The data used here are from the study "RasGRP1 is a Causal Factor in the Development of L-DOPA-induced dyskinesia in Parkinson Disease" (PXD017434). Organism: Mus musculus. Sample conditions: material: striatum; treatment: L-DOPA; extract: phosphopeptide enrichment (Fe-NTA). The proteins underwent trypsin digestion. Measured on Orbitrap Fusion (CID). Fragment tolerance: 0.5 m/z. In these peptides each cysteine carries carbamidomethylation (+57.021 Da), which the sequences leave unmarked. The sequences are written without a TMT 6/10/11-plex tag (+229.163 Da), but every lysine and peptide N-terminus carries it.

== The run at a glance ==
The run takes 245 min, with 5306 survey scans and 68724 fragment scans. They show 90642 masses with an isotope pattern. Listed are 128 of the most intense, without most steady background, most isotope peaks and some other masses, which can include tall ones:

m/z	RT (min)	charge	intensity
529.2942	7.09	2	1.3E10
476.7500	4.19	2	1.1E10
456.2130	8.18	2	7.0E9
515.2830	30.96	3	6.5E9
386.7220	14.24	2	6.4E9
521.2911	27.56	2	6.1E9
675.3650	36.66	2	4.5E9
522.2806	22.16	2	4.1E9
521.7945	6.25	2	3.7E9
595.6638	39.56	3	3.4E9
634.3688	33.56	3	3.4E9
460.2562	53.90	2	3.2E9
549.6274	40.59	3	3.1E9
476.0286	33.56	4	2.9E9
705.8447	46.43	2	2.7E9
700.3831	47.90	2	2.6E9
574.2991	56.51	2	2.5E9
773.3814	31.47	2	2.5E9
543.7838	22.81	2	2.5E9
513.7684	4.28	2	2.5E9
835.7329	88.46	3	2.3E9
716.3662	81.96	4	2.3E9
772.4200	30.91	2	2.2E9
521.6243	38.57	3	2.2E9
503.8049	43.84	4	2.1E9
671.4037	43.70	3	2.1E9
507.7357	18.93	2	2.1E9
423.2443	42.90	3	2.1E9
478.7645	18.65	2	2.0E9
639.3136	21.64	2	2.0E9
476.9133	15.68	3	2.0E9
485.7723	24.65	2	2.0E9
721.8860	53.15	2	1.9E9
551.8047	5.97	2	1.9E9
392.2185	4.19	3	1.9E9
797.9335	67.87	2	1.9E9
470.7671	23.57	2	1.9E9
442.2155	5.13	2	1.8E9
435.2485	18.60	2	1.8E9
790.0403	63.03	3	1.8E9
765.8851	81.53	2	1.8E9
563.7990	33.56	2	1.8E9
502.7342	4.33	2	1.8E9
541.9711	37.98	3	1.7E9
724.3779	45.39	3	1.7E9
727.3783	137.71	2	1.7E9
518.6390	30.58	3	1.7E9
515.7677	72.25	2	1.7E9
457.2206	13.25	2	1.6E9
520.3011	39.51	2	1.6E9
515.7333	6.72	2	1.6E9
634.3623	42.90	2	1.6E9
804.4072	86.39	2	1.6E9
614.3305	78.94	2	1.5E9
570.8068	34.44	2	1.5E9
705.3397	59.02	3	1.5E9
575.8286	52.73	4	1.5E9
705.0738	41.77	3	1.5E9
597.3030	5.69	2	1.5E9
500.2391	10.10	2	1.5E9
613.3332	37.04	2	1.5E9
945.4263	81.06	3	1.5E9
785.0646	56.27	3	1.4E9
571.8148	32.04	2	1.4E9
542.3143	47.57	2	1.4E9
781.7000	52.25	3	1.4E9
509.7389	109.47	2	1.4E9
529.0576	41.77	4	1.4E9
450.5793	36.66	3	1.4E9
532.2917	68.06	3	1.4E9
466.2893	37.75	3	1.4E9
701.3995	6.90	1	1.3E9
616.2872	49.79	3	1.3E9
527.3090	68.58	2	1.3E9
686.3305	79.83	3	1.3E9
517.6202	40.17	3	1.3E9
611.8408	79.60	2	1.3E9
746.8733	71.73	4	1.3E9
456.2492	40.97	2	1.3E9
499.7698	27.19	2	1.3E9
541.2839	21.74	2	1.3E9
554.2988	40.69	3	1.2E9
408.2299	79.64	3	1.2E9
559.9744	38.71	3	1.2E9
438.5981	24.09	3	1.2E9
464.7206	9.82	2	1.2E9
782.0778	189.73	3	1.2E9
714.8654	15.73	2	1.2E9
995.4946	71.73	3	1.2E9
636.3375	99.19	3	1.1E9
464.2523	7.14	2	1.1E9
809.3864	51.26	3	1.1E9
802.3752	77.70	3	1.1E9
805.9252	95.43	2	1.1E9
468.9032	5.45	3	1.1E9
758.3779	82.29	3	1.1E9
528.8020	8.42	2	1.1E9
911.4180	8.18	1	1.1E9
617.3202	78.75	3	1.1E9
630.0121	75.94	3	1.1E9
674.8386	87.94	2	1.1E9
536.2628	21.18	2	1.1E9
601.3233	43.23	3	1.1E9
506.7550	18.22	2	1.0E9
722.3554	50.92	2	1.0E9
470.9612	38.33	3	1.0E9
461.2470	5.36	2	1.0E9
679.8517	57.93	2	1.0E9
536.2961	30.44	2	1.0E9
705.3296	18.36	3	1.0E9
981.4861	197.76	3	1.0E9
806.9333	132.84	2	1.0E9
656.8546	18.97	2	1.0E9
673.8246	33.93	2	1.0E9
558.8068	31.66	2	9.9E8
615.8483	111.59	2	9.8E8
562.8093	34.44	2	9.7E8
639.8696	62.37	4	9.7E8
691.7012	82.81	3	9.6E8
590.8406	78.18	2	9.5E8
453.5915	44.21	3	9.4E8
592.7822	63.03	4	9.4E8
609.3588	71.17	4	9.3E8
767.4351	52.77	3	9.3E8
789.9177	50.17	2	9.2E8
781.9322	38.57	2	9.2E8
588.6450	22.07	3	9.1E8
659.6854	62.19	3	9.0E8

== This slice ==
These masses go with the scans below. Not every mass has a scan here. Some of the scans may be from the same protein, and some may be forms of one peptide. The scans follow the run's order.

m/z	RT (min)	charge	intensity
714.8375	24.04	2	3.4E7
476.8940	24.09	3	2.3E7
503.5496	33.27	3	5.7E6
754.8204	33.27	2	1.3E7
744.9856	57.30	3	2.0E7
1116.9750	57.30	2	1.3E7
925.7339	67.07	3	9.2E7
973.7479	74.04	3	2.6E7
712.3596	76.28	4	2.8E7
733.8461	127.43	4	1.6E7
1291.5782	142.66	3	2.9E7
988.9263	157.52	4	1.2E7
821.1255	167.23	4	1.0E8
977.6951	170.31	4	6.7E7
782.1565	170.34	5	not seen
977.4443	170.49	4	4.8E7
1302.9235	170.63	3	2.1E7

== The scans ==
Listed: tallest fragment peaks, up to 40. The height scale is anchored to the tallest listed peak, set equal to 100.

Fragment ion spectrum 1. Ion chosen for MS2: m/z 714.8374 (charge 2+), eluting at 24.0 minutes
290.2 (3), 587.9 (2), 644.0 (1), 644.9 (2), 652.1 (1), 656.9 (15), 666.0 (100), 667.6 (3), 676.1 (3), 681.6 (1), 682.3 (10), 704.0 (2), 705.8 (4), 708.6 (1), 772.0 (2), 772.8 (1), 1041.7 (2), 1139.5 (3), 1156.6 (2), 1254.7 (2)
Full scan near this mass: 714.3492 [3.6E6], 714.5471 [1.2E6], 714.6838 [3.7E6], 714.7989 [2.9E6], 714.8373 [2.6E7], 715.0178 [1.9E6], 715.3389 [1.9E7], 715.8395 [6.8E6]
Explained peaks: y2 +DR = 290.2 | b3 +RES(+79.97) = 682.3 | b8 = 1139.5 | b9 +D = 1254.7 | b8-H3PO4 = 1041.7 | b9-H3PO4 = 1156.6 | p-H3PO4++ = 666.0 | p-H2O++ = 705.8
Assignment: RES(+79.97)VVSGDDR
Confidence in the match: toss-up, 60%
Alternative assignments: RESVVS(+79.97)GDDR, long shot, 25%
Source protein: Microtubule-associated protein 1B (Map1b, P14873)

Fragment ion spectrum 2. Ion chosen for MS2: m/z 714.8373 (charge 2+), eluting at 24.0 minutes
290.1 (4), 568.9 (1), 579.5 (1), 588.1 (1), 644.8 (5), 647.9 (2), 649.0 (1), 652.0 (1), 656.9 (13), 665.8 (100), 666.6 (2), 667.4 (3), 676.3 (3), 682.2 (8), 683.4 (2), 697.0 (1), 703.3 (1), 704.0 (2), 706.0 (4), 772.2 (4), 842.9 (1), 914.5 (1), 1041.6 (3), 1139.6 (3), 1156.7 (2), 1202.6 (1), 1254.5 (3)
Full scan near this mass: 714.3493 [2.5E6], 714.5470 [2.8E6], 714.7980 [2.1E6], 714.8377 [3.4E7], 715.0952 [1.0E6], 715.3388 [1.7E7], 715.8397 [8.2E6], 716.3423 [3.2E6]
Explained peaks: y2 +DR = 290.1 | b3 +RES(+79.97) = 682.2 | b8 = 1139.6 | b9 +D = 1254.5 | b4-H3PO4 = 683.4 | b8-H3PO4 = 1041.6 | b9-H3PO4 = 1156.7 | p-H3PO4++ = 665.8 | p-H2O++ = 706.0
Assignment: RES(+79.97)VVSGDDR
Confidence in the match: very likely, 90%
Alternative assignments: RESVVS(+79.97)GDDR, long shot, 10%
Source protein: Microtubule-associated protein 1B (Map1b, P14873)

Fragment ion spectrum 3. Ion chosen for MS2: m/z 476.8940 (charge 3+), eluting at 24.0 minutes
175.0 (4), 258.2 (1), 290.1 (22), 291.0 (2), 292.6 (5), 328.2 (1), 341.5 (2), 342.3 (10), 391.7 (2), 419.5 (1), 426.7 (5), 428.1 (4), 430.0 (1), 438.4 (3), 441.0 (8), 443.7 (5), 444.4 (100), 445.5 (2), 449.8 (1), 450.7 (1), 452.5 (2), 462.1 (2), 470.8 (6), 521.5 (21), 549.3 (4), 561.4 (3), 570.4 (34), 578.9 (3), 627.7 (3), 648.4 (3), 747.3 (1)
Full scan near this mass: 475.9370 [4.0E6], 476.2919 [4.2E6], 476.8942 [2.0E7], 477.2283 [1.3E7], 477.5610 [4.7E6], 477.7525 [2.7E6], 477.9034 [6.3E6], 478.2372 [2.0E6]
Explained peaks: y1 +R = 175.0 | y2 +D = 290.1 | y4 +GD = 462.1 | y5 +S = 549.3 | y6 +V = 648.4 | y7 +V = 747.3 | b5++ = 441.0 | b8++ +SGD = 570.4 | b9++ +D = 627.7 | b3-H3PO4++ = 292.6 | b4-H3PO4++ = 342.3 | b5-H3PO4++ = 391.7 | b8-H3PO4++ = 521.5 | b8-H2O++ = 561.4 | b9-H3PO4++ = 578.9 | p-H3PO4+++ = 444.4
Assignment: RES(+79.97)VVSGDDR
Confidence in the match: near certain, 99%
Alternative assignments: none found
Source protein: Microtubule-associated protein 1B (Map1b, P14873)

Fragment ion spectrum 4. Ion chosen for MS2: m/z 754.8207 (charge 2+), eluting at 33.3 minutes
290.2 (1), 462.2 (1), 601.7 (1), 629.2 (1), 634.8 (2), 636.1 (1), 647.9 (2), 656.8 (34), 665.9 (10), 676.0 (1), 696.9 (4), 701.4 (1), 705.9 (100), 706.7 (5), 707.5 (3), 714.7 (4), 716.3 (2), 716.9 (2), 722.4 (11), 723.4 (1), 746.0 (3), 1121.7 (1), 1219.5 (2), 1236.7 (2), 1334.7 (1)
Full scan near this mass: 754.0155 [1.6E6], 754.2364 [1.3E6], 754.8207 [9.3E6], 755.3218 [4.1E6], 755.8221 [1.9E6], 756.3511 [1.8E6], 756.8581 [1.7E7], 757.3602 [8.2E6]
Explained peaks: y2 +DR = 290.2 | y4 +GD = 462.2 | b8-H3PO4 = 1121.7 | p-H3PO4++ = 705.9 | p-H2O++ = 746.0
Assignment: RES(+79.97)VVS(+79.97)GDDR
Confidence in the match: very likely, 90%
Alternative assignments: none found
Source protein: Microtubule-associated protein 1B (Map1b, P14873)

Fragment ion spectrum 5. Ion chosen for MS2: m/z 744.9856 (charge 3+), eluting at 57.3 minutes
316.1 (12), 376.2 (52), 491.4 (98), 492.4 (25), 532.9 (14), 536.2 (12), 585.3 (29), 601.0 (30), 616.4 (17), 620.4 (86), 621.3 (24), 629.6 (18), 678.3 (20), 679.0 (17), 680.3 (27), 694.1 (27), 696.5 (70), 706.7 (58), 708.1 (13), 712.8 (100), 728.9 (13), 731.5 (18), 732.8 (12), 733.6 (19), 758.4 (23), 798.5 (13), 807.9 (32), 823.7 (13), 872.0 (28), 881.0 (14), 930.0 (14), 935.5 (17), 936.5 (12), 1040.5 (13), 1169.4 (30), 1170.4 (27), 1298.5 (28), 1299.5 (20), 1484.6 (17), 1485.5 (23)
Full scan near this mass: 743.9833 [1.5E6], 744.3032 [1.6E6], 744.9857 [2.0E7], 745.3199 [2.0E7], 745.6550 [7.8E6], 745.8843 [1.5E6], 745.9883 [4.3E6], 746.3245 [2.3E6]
Explained peaks: y1 +K = 376.2 | y2 +D = 491.4 | y3 +E = 620.4 | y6 +GEE = 935.5 | y7++ +E = 532.9 | b4 = 616.4 | b7 +QS(+79.97)E = 1040.5 | b8 +E = 1169.4 | b8++ = 585.3 | b9 +E = 1298.5 | b10++ +G = 678.3 | b11 +E = 1484.6 | b13++ +EE = 872.0 | y10-H3PO4++ = 696.5 | b8-H3PO4++ = 536.2 | b9-H3PO4++ = 601.0 | b10-H3PO4++ = 629.6 | b11-H3PO4++ = 694.1 | b12-H3PO4++ = 758.4 | b12-H2O++ = 798.5 | p-H3PO4+++ = 712.8 | y2 iso1 = 492.4 | y3 iso1 = 621.3 | y6 iso1 = 936.5 | b8 iso1 = 1170.4 | b9 iso1 = 1299.5
Assignment: GEAEQS(+79.97)EEEGEEEDK
Confidence in the match: near certain, 99%
Alternative assignments: none found
Source protein: Microtubule-associated protein 1B (Map1b, P14873)

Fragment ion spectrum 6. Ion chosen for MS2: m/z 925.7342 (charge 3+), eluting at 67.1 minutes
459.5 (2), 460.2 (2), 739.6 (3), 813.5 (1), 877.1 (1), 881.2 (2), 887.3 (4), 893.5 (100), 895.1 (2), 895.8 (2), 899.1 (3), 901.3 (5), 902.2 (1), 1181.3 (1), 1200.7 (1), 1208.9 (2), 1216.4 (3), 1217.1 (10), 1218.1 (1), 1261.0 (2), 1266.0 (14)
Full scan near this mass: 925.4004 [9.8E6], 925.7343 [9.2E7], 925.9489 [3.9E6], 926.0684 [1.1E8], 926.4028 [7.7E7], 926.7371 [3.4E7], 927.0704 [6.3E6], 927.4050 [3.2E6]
Explained peaks: y11++ = 739.6 | b18++ = 1266.0 | b18-H3PO4++ = 1216.4 | p-H3PO4+++ = 893.5
Assignment: GEAEQS(+79.97)EEEGEEEDKAEDAR
Confidence in the match: toss-up, 60%
Alternative assignments: none found
Source protein: Microtubule-associated protein 1B (Map1b, P14873), if the peptide is right

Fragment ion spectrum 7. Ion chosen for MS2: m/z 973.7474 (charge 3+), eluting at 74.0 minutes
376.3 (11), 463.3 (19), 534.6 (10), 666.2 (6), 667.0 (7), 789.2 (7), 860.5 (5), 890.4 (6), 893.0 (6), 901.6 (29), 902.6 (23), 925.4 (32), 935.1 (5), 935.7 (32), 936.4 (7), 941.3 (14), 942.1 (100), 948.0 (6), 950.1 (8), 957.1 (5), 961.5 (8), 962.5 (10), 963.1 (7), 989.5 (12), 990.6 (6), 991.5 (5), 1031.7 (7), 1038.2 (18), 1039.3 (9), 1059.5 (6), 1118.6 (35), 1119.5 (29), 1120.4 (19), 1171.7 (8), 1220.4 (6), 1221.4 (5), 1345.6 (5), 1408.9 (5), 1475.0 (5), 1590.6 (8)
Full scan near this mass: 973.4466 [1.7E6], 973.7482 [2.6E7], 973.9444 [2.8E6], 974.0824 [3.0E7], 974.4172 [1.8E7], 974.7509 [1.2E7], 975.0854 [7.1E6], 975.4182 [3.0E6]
Explained peaks: y1 +K = 376.3 | y2 +S = 463.3 | y3 +A = 534.6 | y11++ = 666.2 | y15++ = 901.6 | b5 = 789.2 | b6 +A = 860.5 | b7 +E = 989.5 | b8 +E = 1118.6 | b17++ = 1038.2 | y16-H2O++ = 957.1 | b15-H2O++ = 936.4 | a7 = 961.5 | p-H3PO4+++ = 941.3 | b7 iso1 = 990.6 | b8 iso1 = 1119.5
Assignment: AETEEAEEPEEDGEDNAS(+79.97)GSASK
Confidence in the match: toss-up, 45%
Alternative assignments: AETEEAEEPEEDGEDNASGS(+79.97)ASK, toss-up, 40%
Source protein: Microtubule-associated protein 1B (Map1b, P14873)

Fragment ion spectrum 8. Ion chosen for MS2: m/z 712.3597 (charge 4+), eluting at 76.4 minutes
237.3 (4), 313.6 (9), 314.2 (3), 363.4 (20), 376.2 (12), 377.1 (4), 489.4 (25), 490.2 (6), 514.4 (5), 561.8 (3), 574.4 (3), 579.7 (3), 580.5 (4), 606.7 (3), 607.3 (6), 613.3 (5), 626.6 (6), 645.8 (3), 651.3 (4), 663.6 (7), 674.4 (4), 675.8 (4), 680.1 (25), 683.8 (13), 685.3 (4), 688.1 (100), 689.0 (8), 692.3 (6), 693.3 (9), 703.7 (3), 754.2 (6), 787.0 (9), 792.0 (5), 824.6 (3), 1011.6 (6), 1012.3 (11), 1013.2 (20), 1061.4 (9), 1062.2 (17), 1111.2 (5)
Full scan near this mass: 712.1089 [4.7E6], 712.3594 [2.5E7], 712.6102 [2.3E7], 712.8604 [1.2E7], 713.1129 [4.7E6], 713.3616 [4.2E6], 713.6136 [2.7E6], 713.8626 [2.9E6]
Explained peaks: y1 +K = 376.2 | y2 +L = 489.4 | y3++ +H = 313.6 | y4++ +V = 363.4 | b15++ = 1061.4 | b16++ +V = 1111.2 | b17+++ +H = 787.0 | b8-H3PO4++ = 561.8 | b15-H3PO4++ = 1012.3 | b16-H3PO4++ = 1062.2 | p-H3PO4++++ = 688.1 | y1 iso1 = 377.1 | y2 iso1 = 490.2
Assignment: HS(+79.97)PTEDDESAKAEADVHLK
Confidence in the match: likely, 65%
Alternative assignments: HSPTEDDES(+79.97)AKAEADVHLK, long shot, 25%; HSPT(+79.97)EDDESAKAEADVHLK, long shot, 10%
Source protein: Microtubule-associated protein 1B (Map1b, P14873)

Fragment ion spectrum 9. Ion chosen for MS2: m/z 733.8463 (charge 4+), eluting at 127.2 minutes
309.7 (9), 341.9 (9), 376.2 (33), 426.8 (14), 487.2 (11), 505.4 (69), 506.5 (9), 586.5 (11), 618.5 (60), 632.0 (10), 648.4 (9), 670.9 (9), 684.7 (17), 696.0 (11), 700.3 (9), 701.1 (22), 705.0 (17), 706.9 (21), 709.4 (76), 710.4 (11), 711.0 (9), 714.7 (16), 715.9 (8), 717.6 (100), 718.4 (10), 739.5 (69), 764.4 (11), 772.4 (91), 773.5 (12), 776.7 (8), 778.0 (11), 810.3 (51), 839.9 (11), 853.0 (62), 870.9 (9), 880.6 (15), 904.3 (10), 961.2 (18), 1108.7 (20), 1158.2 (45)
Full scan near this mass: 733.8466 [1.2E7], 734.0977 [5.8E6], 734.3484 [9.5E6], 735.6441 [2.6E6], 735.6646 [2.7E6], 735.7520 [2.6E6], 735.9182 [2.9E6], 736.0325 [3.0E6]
Explained peaks: y1 +K = 376.2 | y2 +E = 505.4 | y3 +L = 618.5 | y3++ = 309.7 | y4 +V = 717.6 | y12++ = 839.9 | y18+++ = 778.0 | b13++ = 870.9 | b17++ = 1108.7 | b17+++ = 739.5 | b18++ +V = 1158.2 | b19+++ +L = 810.3 | b20+++ +E = 853.0 | y2-H2O or a2 = 487.2 | p-H3PO4++++ = 709.4 | y2 iso1 = 506.5
Assignment: RESVVS(+79.97)GDDRAEEDMDDVLEK
Confidence in the match: toss-up, 60%
Alternative assignments: RES(+79.97)VVSGDDRAEEDMDDVLEK, long shot, 30%
Source protein: Microtubule-associated protein 1B (Map1b, P14873)

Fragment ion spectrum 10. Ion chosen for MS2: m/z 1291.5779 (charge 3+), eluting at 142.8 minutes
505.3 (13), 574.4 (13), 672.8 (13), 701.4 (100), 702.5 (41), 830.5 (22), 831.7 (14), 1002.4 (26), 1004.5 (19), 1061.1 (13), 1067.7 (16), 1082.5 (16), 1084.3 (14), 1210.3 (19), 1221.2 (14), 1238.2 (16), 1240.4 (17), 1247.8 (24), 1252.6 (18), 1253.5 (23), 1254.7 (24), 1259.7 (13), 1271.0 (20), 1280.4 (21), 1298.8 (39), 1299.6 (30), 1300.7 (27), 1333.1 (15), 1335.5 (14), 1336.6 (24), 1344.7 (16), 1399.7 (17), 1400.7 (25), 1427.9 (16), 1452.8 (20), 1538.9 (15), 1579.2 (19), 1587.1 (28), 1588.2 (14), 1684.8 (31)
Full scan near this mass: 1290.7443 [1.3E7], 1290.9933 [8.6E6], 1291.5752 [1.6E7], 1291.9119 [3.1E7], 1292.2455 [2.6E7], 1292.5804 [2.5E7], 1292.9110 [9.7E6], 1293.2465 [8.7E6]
Explained peaks: y2 +EK = 505.3 | y4 +PV = 701.4 | y5 +E = 830.5 | y9 = 1298.8 | y10 +T = 1399.7 | y15++ = 1002.4 | y19++ = 1210.3 | b4 = 574.4 | b8 = 1082.5 | b10 +GI = 1252.6 | b23++ = 1336.6 | b27++ = 1587.1 | b14 or b29++ = 1684.8 | y4 iso1 = 702.5
Assignment: GSAES(+79.97)PDEGITTTEGEGECEQTPEELEPVEK
Confidence in the match: likely, 70%
Alternative assignments: none found
Source protein: Microtubule-associated protein 1B (Map1b, P14873), if the peptide is right

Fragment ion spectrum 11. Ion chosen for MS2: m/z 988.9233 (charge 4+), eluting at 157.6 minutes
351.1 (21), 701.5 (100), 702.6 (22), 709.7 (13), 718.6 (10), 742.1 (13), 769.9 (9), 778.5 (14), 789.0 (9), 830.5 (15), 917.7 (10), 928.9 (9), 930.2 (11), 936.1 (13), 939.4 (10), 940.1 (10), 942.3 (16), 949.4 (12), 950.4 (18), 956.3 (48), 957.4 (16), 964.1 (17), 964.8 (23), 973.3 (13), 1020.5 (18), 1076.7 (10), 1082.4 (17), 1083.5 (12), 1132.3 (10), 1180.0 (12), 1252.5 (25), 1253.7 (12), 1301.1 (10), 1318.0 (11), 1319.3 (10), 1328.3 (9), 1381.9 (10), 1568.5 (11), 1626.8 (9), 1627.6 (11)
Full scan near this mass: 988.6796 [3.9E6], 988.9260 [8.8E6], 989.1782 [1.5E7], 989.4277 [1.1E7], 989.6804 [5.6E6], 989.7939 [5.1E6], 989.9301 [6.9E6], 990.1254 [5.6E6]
Explained peaks: y4 = 701.5 | y4++ = 351.1 | y5 +E = 830.5 | b8 = 1082.4 | b10 +GI = 1252.5 | b13++ +TTT = 778.5 | b16++ +EGE = 936.1 | b22++ = 1328.3 | b27++ = 1626.8 | y10-H3PO4 = 1381.9 | y4 iso1 = 702.6 | b8 iso1 = 1083.5 | b10 iso1 = 1253.7
Assignment: GSAES(+79.97)PDEGITTTEGEGECEQT(+79.97)PEELEPVEK
Confidence in the match: toss-up, 40%
Alternative assignments: GS(+79.97)AESPDEGITTTEGEGECEQT(+79.97)PEELEPVEK, long shot, 10%
Source protein: Microtubule-associated protein 1B (Map1b, P14873), if the peptide is right

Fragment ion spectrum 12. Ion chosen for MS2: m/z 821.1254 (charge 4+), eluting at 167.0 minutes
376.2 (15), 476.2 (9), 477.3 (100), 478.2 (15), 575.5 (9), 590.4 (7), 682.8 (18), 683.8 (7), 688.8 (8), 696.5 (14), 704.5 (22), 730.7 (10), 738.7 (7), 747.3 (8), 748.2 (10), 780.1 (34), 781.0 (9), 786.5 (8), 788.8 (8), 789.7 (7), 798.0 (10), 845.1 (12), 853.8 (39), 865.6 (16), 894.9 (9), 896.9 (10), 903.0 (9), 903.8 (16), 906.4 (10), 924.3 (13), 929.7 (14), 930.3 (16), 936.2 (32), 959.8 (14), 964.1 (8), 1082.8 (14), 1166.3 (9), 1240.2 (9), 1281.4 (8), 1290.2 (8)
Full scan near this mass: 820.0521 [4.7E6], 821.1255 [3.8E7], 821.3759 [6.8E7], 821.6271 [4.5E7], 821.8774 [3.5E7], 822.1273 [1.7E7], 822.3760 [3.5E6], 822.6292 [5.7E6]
Explained peaks: y1 +K = 376.2 | y2 +T = 477.3 | y3 +I = 590.4 | y4 +N = 704.5 | y10++ = 696.5 | y11++ +S(+79.97) = 780.1 | y13++ +TE = 894.9 | y14++ +E = 959.8 | b3 +DVM = 575.5 | b6 +SDE = 906.4 | b12++ = 798.0 | b18++ = 1166.3 | b19++ +F = 1240.2 | y5-NH3 = 786.5 | b12-H2O++ = 788.8 | b13-H2O++ = 853.8 | b14-H3PO4++ = 896.9 | y2 iso1 = 478.2
Assignment: DVMSDETNNEETES(+79.97)PSQEFVNITK
Confidence in the match: likely, 80%
Alternative assignments: DVMSDETNNEET(+79.97)ESPSQEFVNITK, long shot, 5%
Source protein: Microtubule-associated protein 1B (Map1b, P14873)

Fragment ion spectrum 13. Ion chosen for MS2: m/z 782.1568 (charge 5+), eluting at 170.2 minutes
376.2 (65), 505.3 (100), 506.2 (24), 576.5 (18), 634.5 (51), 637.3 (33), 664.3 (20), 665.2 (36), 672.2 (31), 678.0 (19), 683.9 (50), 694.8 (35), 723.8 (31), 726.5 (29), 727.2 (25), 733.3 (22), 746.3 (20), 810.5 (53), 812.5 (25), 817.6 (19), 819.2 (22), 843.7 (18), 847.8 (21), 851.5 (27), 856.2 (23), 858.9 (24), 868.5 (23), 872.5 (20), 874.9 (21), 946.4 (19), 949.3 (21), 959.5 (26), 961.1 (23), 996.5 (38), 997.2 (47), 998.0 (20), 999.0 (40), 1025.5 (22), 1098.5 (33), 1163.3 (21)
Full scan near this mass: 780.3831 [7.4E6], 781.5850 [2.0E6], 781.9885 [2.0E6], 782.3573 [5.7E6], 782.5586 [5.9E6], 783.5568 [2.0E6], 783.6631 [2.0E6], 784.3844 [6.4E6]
Explained peaks: y1 +K = 376.2 | y2 +E = 505.3 | y3 +E = 634.5 | y9++ = 683.9 | y12++ +EES = 856.2 | b8++ = 672.2 | b9++ +F = 746.3 | b10++ +E = 810.5 | b13++ +DEG = 961.1 | b14++ +A = 996.5 | b15++ +G = 1025.5 | b16++ +F = 1098.5 | b17++ +E = 1163.3 | b5-H2O = 726.5 | y10++ or b5-NH3 = 727.2 | y2 iso1 = 506.2
Assignment: QGVDDIEKFEDEGAGFEESSETGDY(+79.97)EEK
Confidence in the match: long shot, 35%
Alternative assignments: QGVDDIEKFEDEGAGFEESS(+79.97)ETGDYEEK, long shot, 20%; QGVDDIEKFEDEGAGFEES(+79.97)SETGDYEEK, long shot, 15%; QGVDDIEKFEDEGAGFEESSET(+79.97)GDYEEK, long shot, 15%
Source protein: Microtubule-associated protein 1B (Map1b, P14873)

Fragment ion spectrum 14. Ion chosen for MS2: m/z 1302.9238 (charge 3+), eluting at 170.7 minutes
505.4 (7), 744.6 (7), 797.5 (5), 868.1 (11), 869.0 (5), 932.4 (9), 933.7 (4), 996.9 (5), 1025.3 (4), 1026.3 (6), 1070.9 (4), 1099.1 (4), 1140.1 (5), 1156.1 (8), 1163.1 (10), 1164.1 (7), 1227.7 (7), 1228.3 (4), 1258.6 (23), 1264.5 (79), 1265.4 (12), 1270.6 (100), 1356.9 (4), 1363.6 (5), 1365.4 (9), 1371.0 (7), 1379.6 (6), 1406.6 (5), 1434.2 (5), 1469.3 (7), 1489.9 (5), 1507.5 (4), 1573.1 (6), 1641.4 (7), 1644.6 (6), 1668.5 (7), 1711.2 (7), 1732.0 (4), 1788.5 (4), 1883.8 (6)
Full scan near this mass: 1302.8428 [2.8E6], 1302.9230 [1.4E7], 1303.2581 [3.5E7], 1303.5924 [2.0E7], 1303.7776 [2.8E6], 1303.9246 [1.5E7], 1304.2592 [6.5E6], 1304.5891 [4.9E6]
Explained peaks: y2 +EK = 505.4 | y4 +YE = 797.5 | b5 = 744.6 | b11++ = 868.1 | b12++ +E = 932.4 | b14++ +GA = 996.9 | b15++ +G = 1025.3 | b17++ +FE = 1163.1 | b18++ +E = 1227.7 | p-H3PO4+++ = 1270.6
Assignment: QGVDDIEKFEDEGAGFEESS(+79.97)ETGDYEEK
Confidence in the match: long shot, 35%
Alternative assignments: QGVDDIEKFEDEGAGFEES(+79.97)SETGDYEEK, long shot, 30%; QGVDDIEKFEDEGAGFEESSET(+79.97)GDYEEK, long shot, 25%
Source protein: Microtubule-associated protein 1B (Map1b, P14873)

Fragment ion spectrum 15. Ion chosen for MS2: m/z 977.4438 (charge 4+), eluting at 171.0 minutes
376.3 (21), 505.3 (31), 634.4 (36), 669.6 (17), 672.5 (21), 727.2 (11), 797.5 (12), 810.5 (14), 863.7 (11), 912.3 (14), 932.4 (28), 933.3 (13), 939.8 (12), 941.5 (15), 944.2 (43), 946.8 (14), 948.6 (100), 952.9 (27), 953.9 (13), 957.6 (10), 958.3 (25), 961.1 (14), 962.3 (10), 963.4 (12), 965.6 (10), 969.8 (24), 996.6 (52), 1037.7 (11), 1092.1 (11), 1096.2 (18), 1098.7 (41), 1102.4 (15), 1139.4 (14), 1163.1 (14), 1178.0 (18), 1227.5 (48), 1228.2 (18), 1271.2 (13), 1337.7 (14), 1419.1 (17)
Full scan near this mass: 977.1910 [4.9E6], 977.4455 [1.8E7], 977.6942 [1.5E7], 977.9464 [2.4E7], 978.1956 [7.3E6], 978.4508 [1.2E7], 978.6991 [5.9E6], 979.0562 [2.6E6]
Explained peaks: y1 +K = 376.3 | y2 +E = 505.3 | y3 +E = 634.4 | y4 +Y = 797.5 | y5 +D = 912.3 | y14++ = 958.3 | b8++ = 672.5 | b10++ +FE = 810.5 | b12++ +DE = 932.4 | b13++ +G = 961.1 | b14++ +A = 996.6 | b16++ +GF = 1098.7 | b17++ +E = 1163.1 | b18++ +E = 1227.5 | b19++ +S = 1271.2 | b21++ +S(+79.97)E = 1419.1
Assignment: QGVDDIEKFEDEGAGFEESS(+79.97)ETGDYEEK
Confidence in the match: toss-up, 55%
Alternative assignments: QGVDDIEKFEDEGAGFEES(+79.97)SETGDYEEK, long shot, 20%; QGVDDIEKFEDEGAGFEESSET(+79.97)GDYEEK, long shot, 15%
Source protein: Microtubule-associated protein 1B (Map1b, P14873)

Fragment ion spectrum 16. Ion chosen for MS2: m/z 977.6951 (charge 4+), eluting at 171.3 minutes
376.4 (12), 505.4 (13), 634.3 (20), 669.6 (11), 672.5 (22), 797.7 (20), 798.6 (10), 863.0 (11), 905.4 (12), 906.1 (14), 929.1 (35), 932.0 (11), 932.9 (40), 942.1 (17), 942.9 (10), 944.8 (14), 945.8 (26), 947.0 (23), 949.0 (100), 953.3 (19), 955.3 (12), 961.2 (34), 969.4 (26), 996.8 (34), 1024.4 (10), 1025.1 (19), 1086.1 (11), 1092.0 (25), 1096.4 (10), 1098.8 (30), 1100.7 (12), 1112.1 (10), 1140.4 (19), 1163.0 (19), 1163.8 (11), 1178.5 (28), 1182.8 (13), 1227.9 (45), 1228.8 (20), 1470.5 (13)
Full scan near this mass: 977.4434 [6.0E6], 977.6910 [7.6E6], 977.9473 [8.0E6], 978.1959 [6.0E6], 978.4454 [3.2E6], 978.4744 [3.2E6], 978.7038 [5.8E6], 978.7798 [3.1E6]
Explained peaks: y1 +K = 376.4 | y2 +E = 505.4 | y3 +E = 634.3 | y4 +Y = 797.7 | y6 +GD = 969.4 | b8++ = 672.5 | b12++ = 932.9 | b13++ +G = 961.2 | b14++ +A = 996.8 | b15++ +G = 1025.1 | b16++ +F = 1098.8 | b17++ +E = 1163.0 | b18++ +E = 1227.9 | p-H3PO4++++ = 953.3 | y4 iso1 = 798.6
Assignment: QGVDDIEKFEDEGAGFEESS(+79.97)ETGDYEEK via the M+1 peak
Confidence in the match: toss-up, 40%
Alternative assignments: QGVDDIEKFEDEGAGFEES(+79.97)SETGDYEEK via the M+1 peak, long shot, 30%; QGVDDIEKFEDEGAGFEESSET(+79.97)GDYEEK via the M+1 peak, long shot, 20%
Source protein: Microtubule-associated protein 1B (Map1b, P14873)

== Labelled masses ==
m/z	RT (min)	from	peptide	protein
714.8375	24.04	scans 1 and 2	RES(+79.97)VVSGDDR (site uncertain)	Map1b
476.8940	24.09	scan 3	RES(+79.97)VVSGDDR	Map1b
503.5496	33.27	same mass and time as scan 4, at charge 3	RES(+79.97)VVS(+79.97)GDDR	Map1b
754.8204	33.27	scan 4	RES(+79.97)VVS(+79.97)GDDR	Map1b
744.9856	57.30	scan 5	GEAEQS(+79.97)EEEGEEEDK	Map1b
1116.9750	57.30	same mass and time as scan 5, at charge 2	GEAEQS(+79.97)EEEGEEEDK	Map1b
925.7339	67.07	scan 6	GEAEQS(+79.97)EEEGEEEDKAEDAR (uncertain)	Map1b, if the peptide is right
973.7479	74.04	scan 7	AETEEAEEPEEDGEDNAS(+79.97)GSASK (site uncertain)	Map1b
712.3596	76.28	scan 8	HS(+79.97)PTEDDESAKAEADVHLK (site uncertain)	Map1b
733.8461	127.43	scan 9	RESVVS(+79.97)GDDRAEEDMDDVLEK (site uncertain)	Map1b
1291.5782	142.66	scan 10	GSAES(+79.97)PDEGITTTEGEGECEQTPEELEPVEK (uncertain)	Map1b, if the peptide is right
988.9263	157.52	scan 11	GSAES(+79.97)PDEGITTTEGEGECEQT(+79.97)PEELEPVEK (only a guess)	Map1b, if the peptide is right
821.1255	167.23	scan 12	DVMSDETNNEETES(+79.97)PSQEFVNITK (site uncertain)	Map1b
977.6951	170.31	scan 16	QGVDDIEKFEDEGAGFEESS(+79.97)ETGDYEEK via the M+1 peak (site uncertain)	Map1b
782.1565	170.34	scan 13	QGVDDIEKFEDEGAGFEESSETGDY(+79.97)EEK (site uncertain)	Map1b
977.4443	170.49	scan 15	QGVDDIEKFEDEGAGFEESS(+79.97)ETGDYEEK (site uncertain)	Map1b
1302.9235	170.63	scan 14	QGVDDIEKFEDEGAGFEESS(+79.97)ETGDYEEK (site uncertain)	Map1b

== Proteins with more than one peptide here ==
- Scans 1, 2, 3, 4, 5, 7, 8, 9, 12, 13, 14, 15 and 16: 7 peptides of Microtubule-associated protein 1B (Map1b, P14873). These scans cover residues 915-984, 987-1022 and 1138-1161 of its 2464 residues. Scans 6, 10 and 11 may belong here too.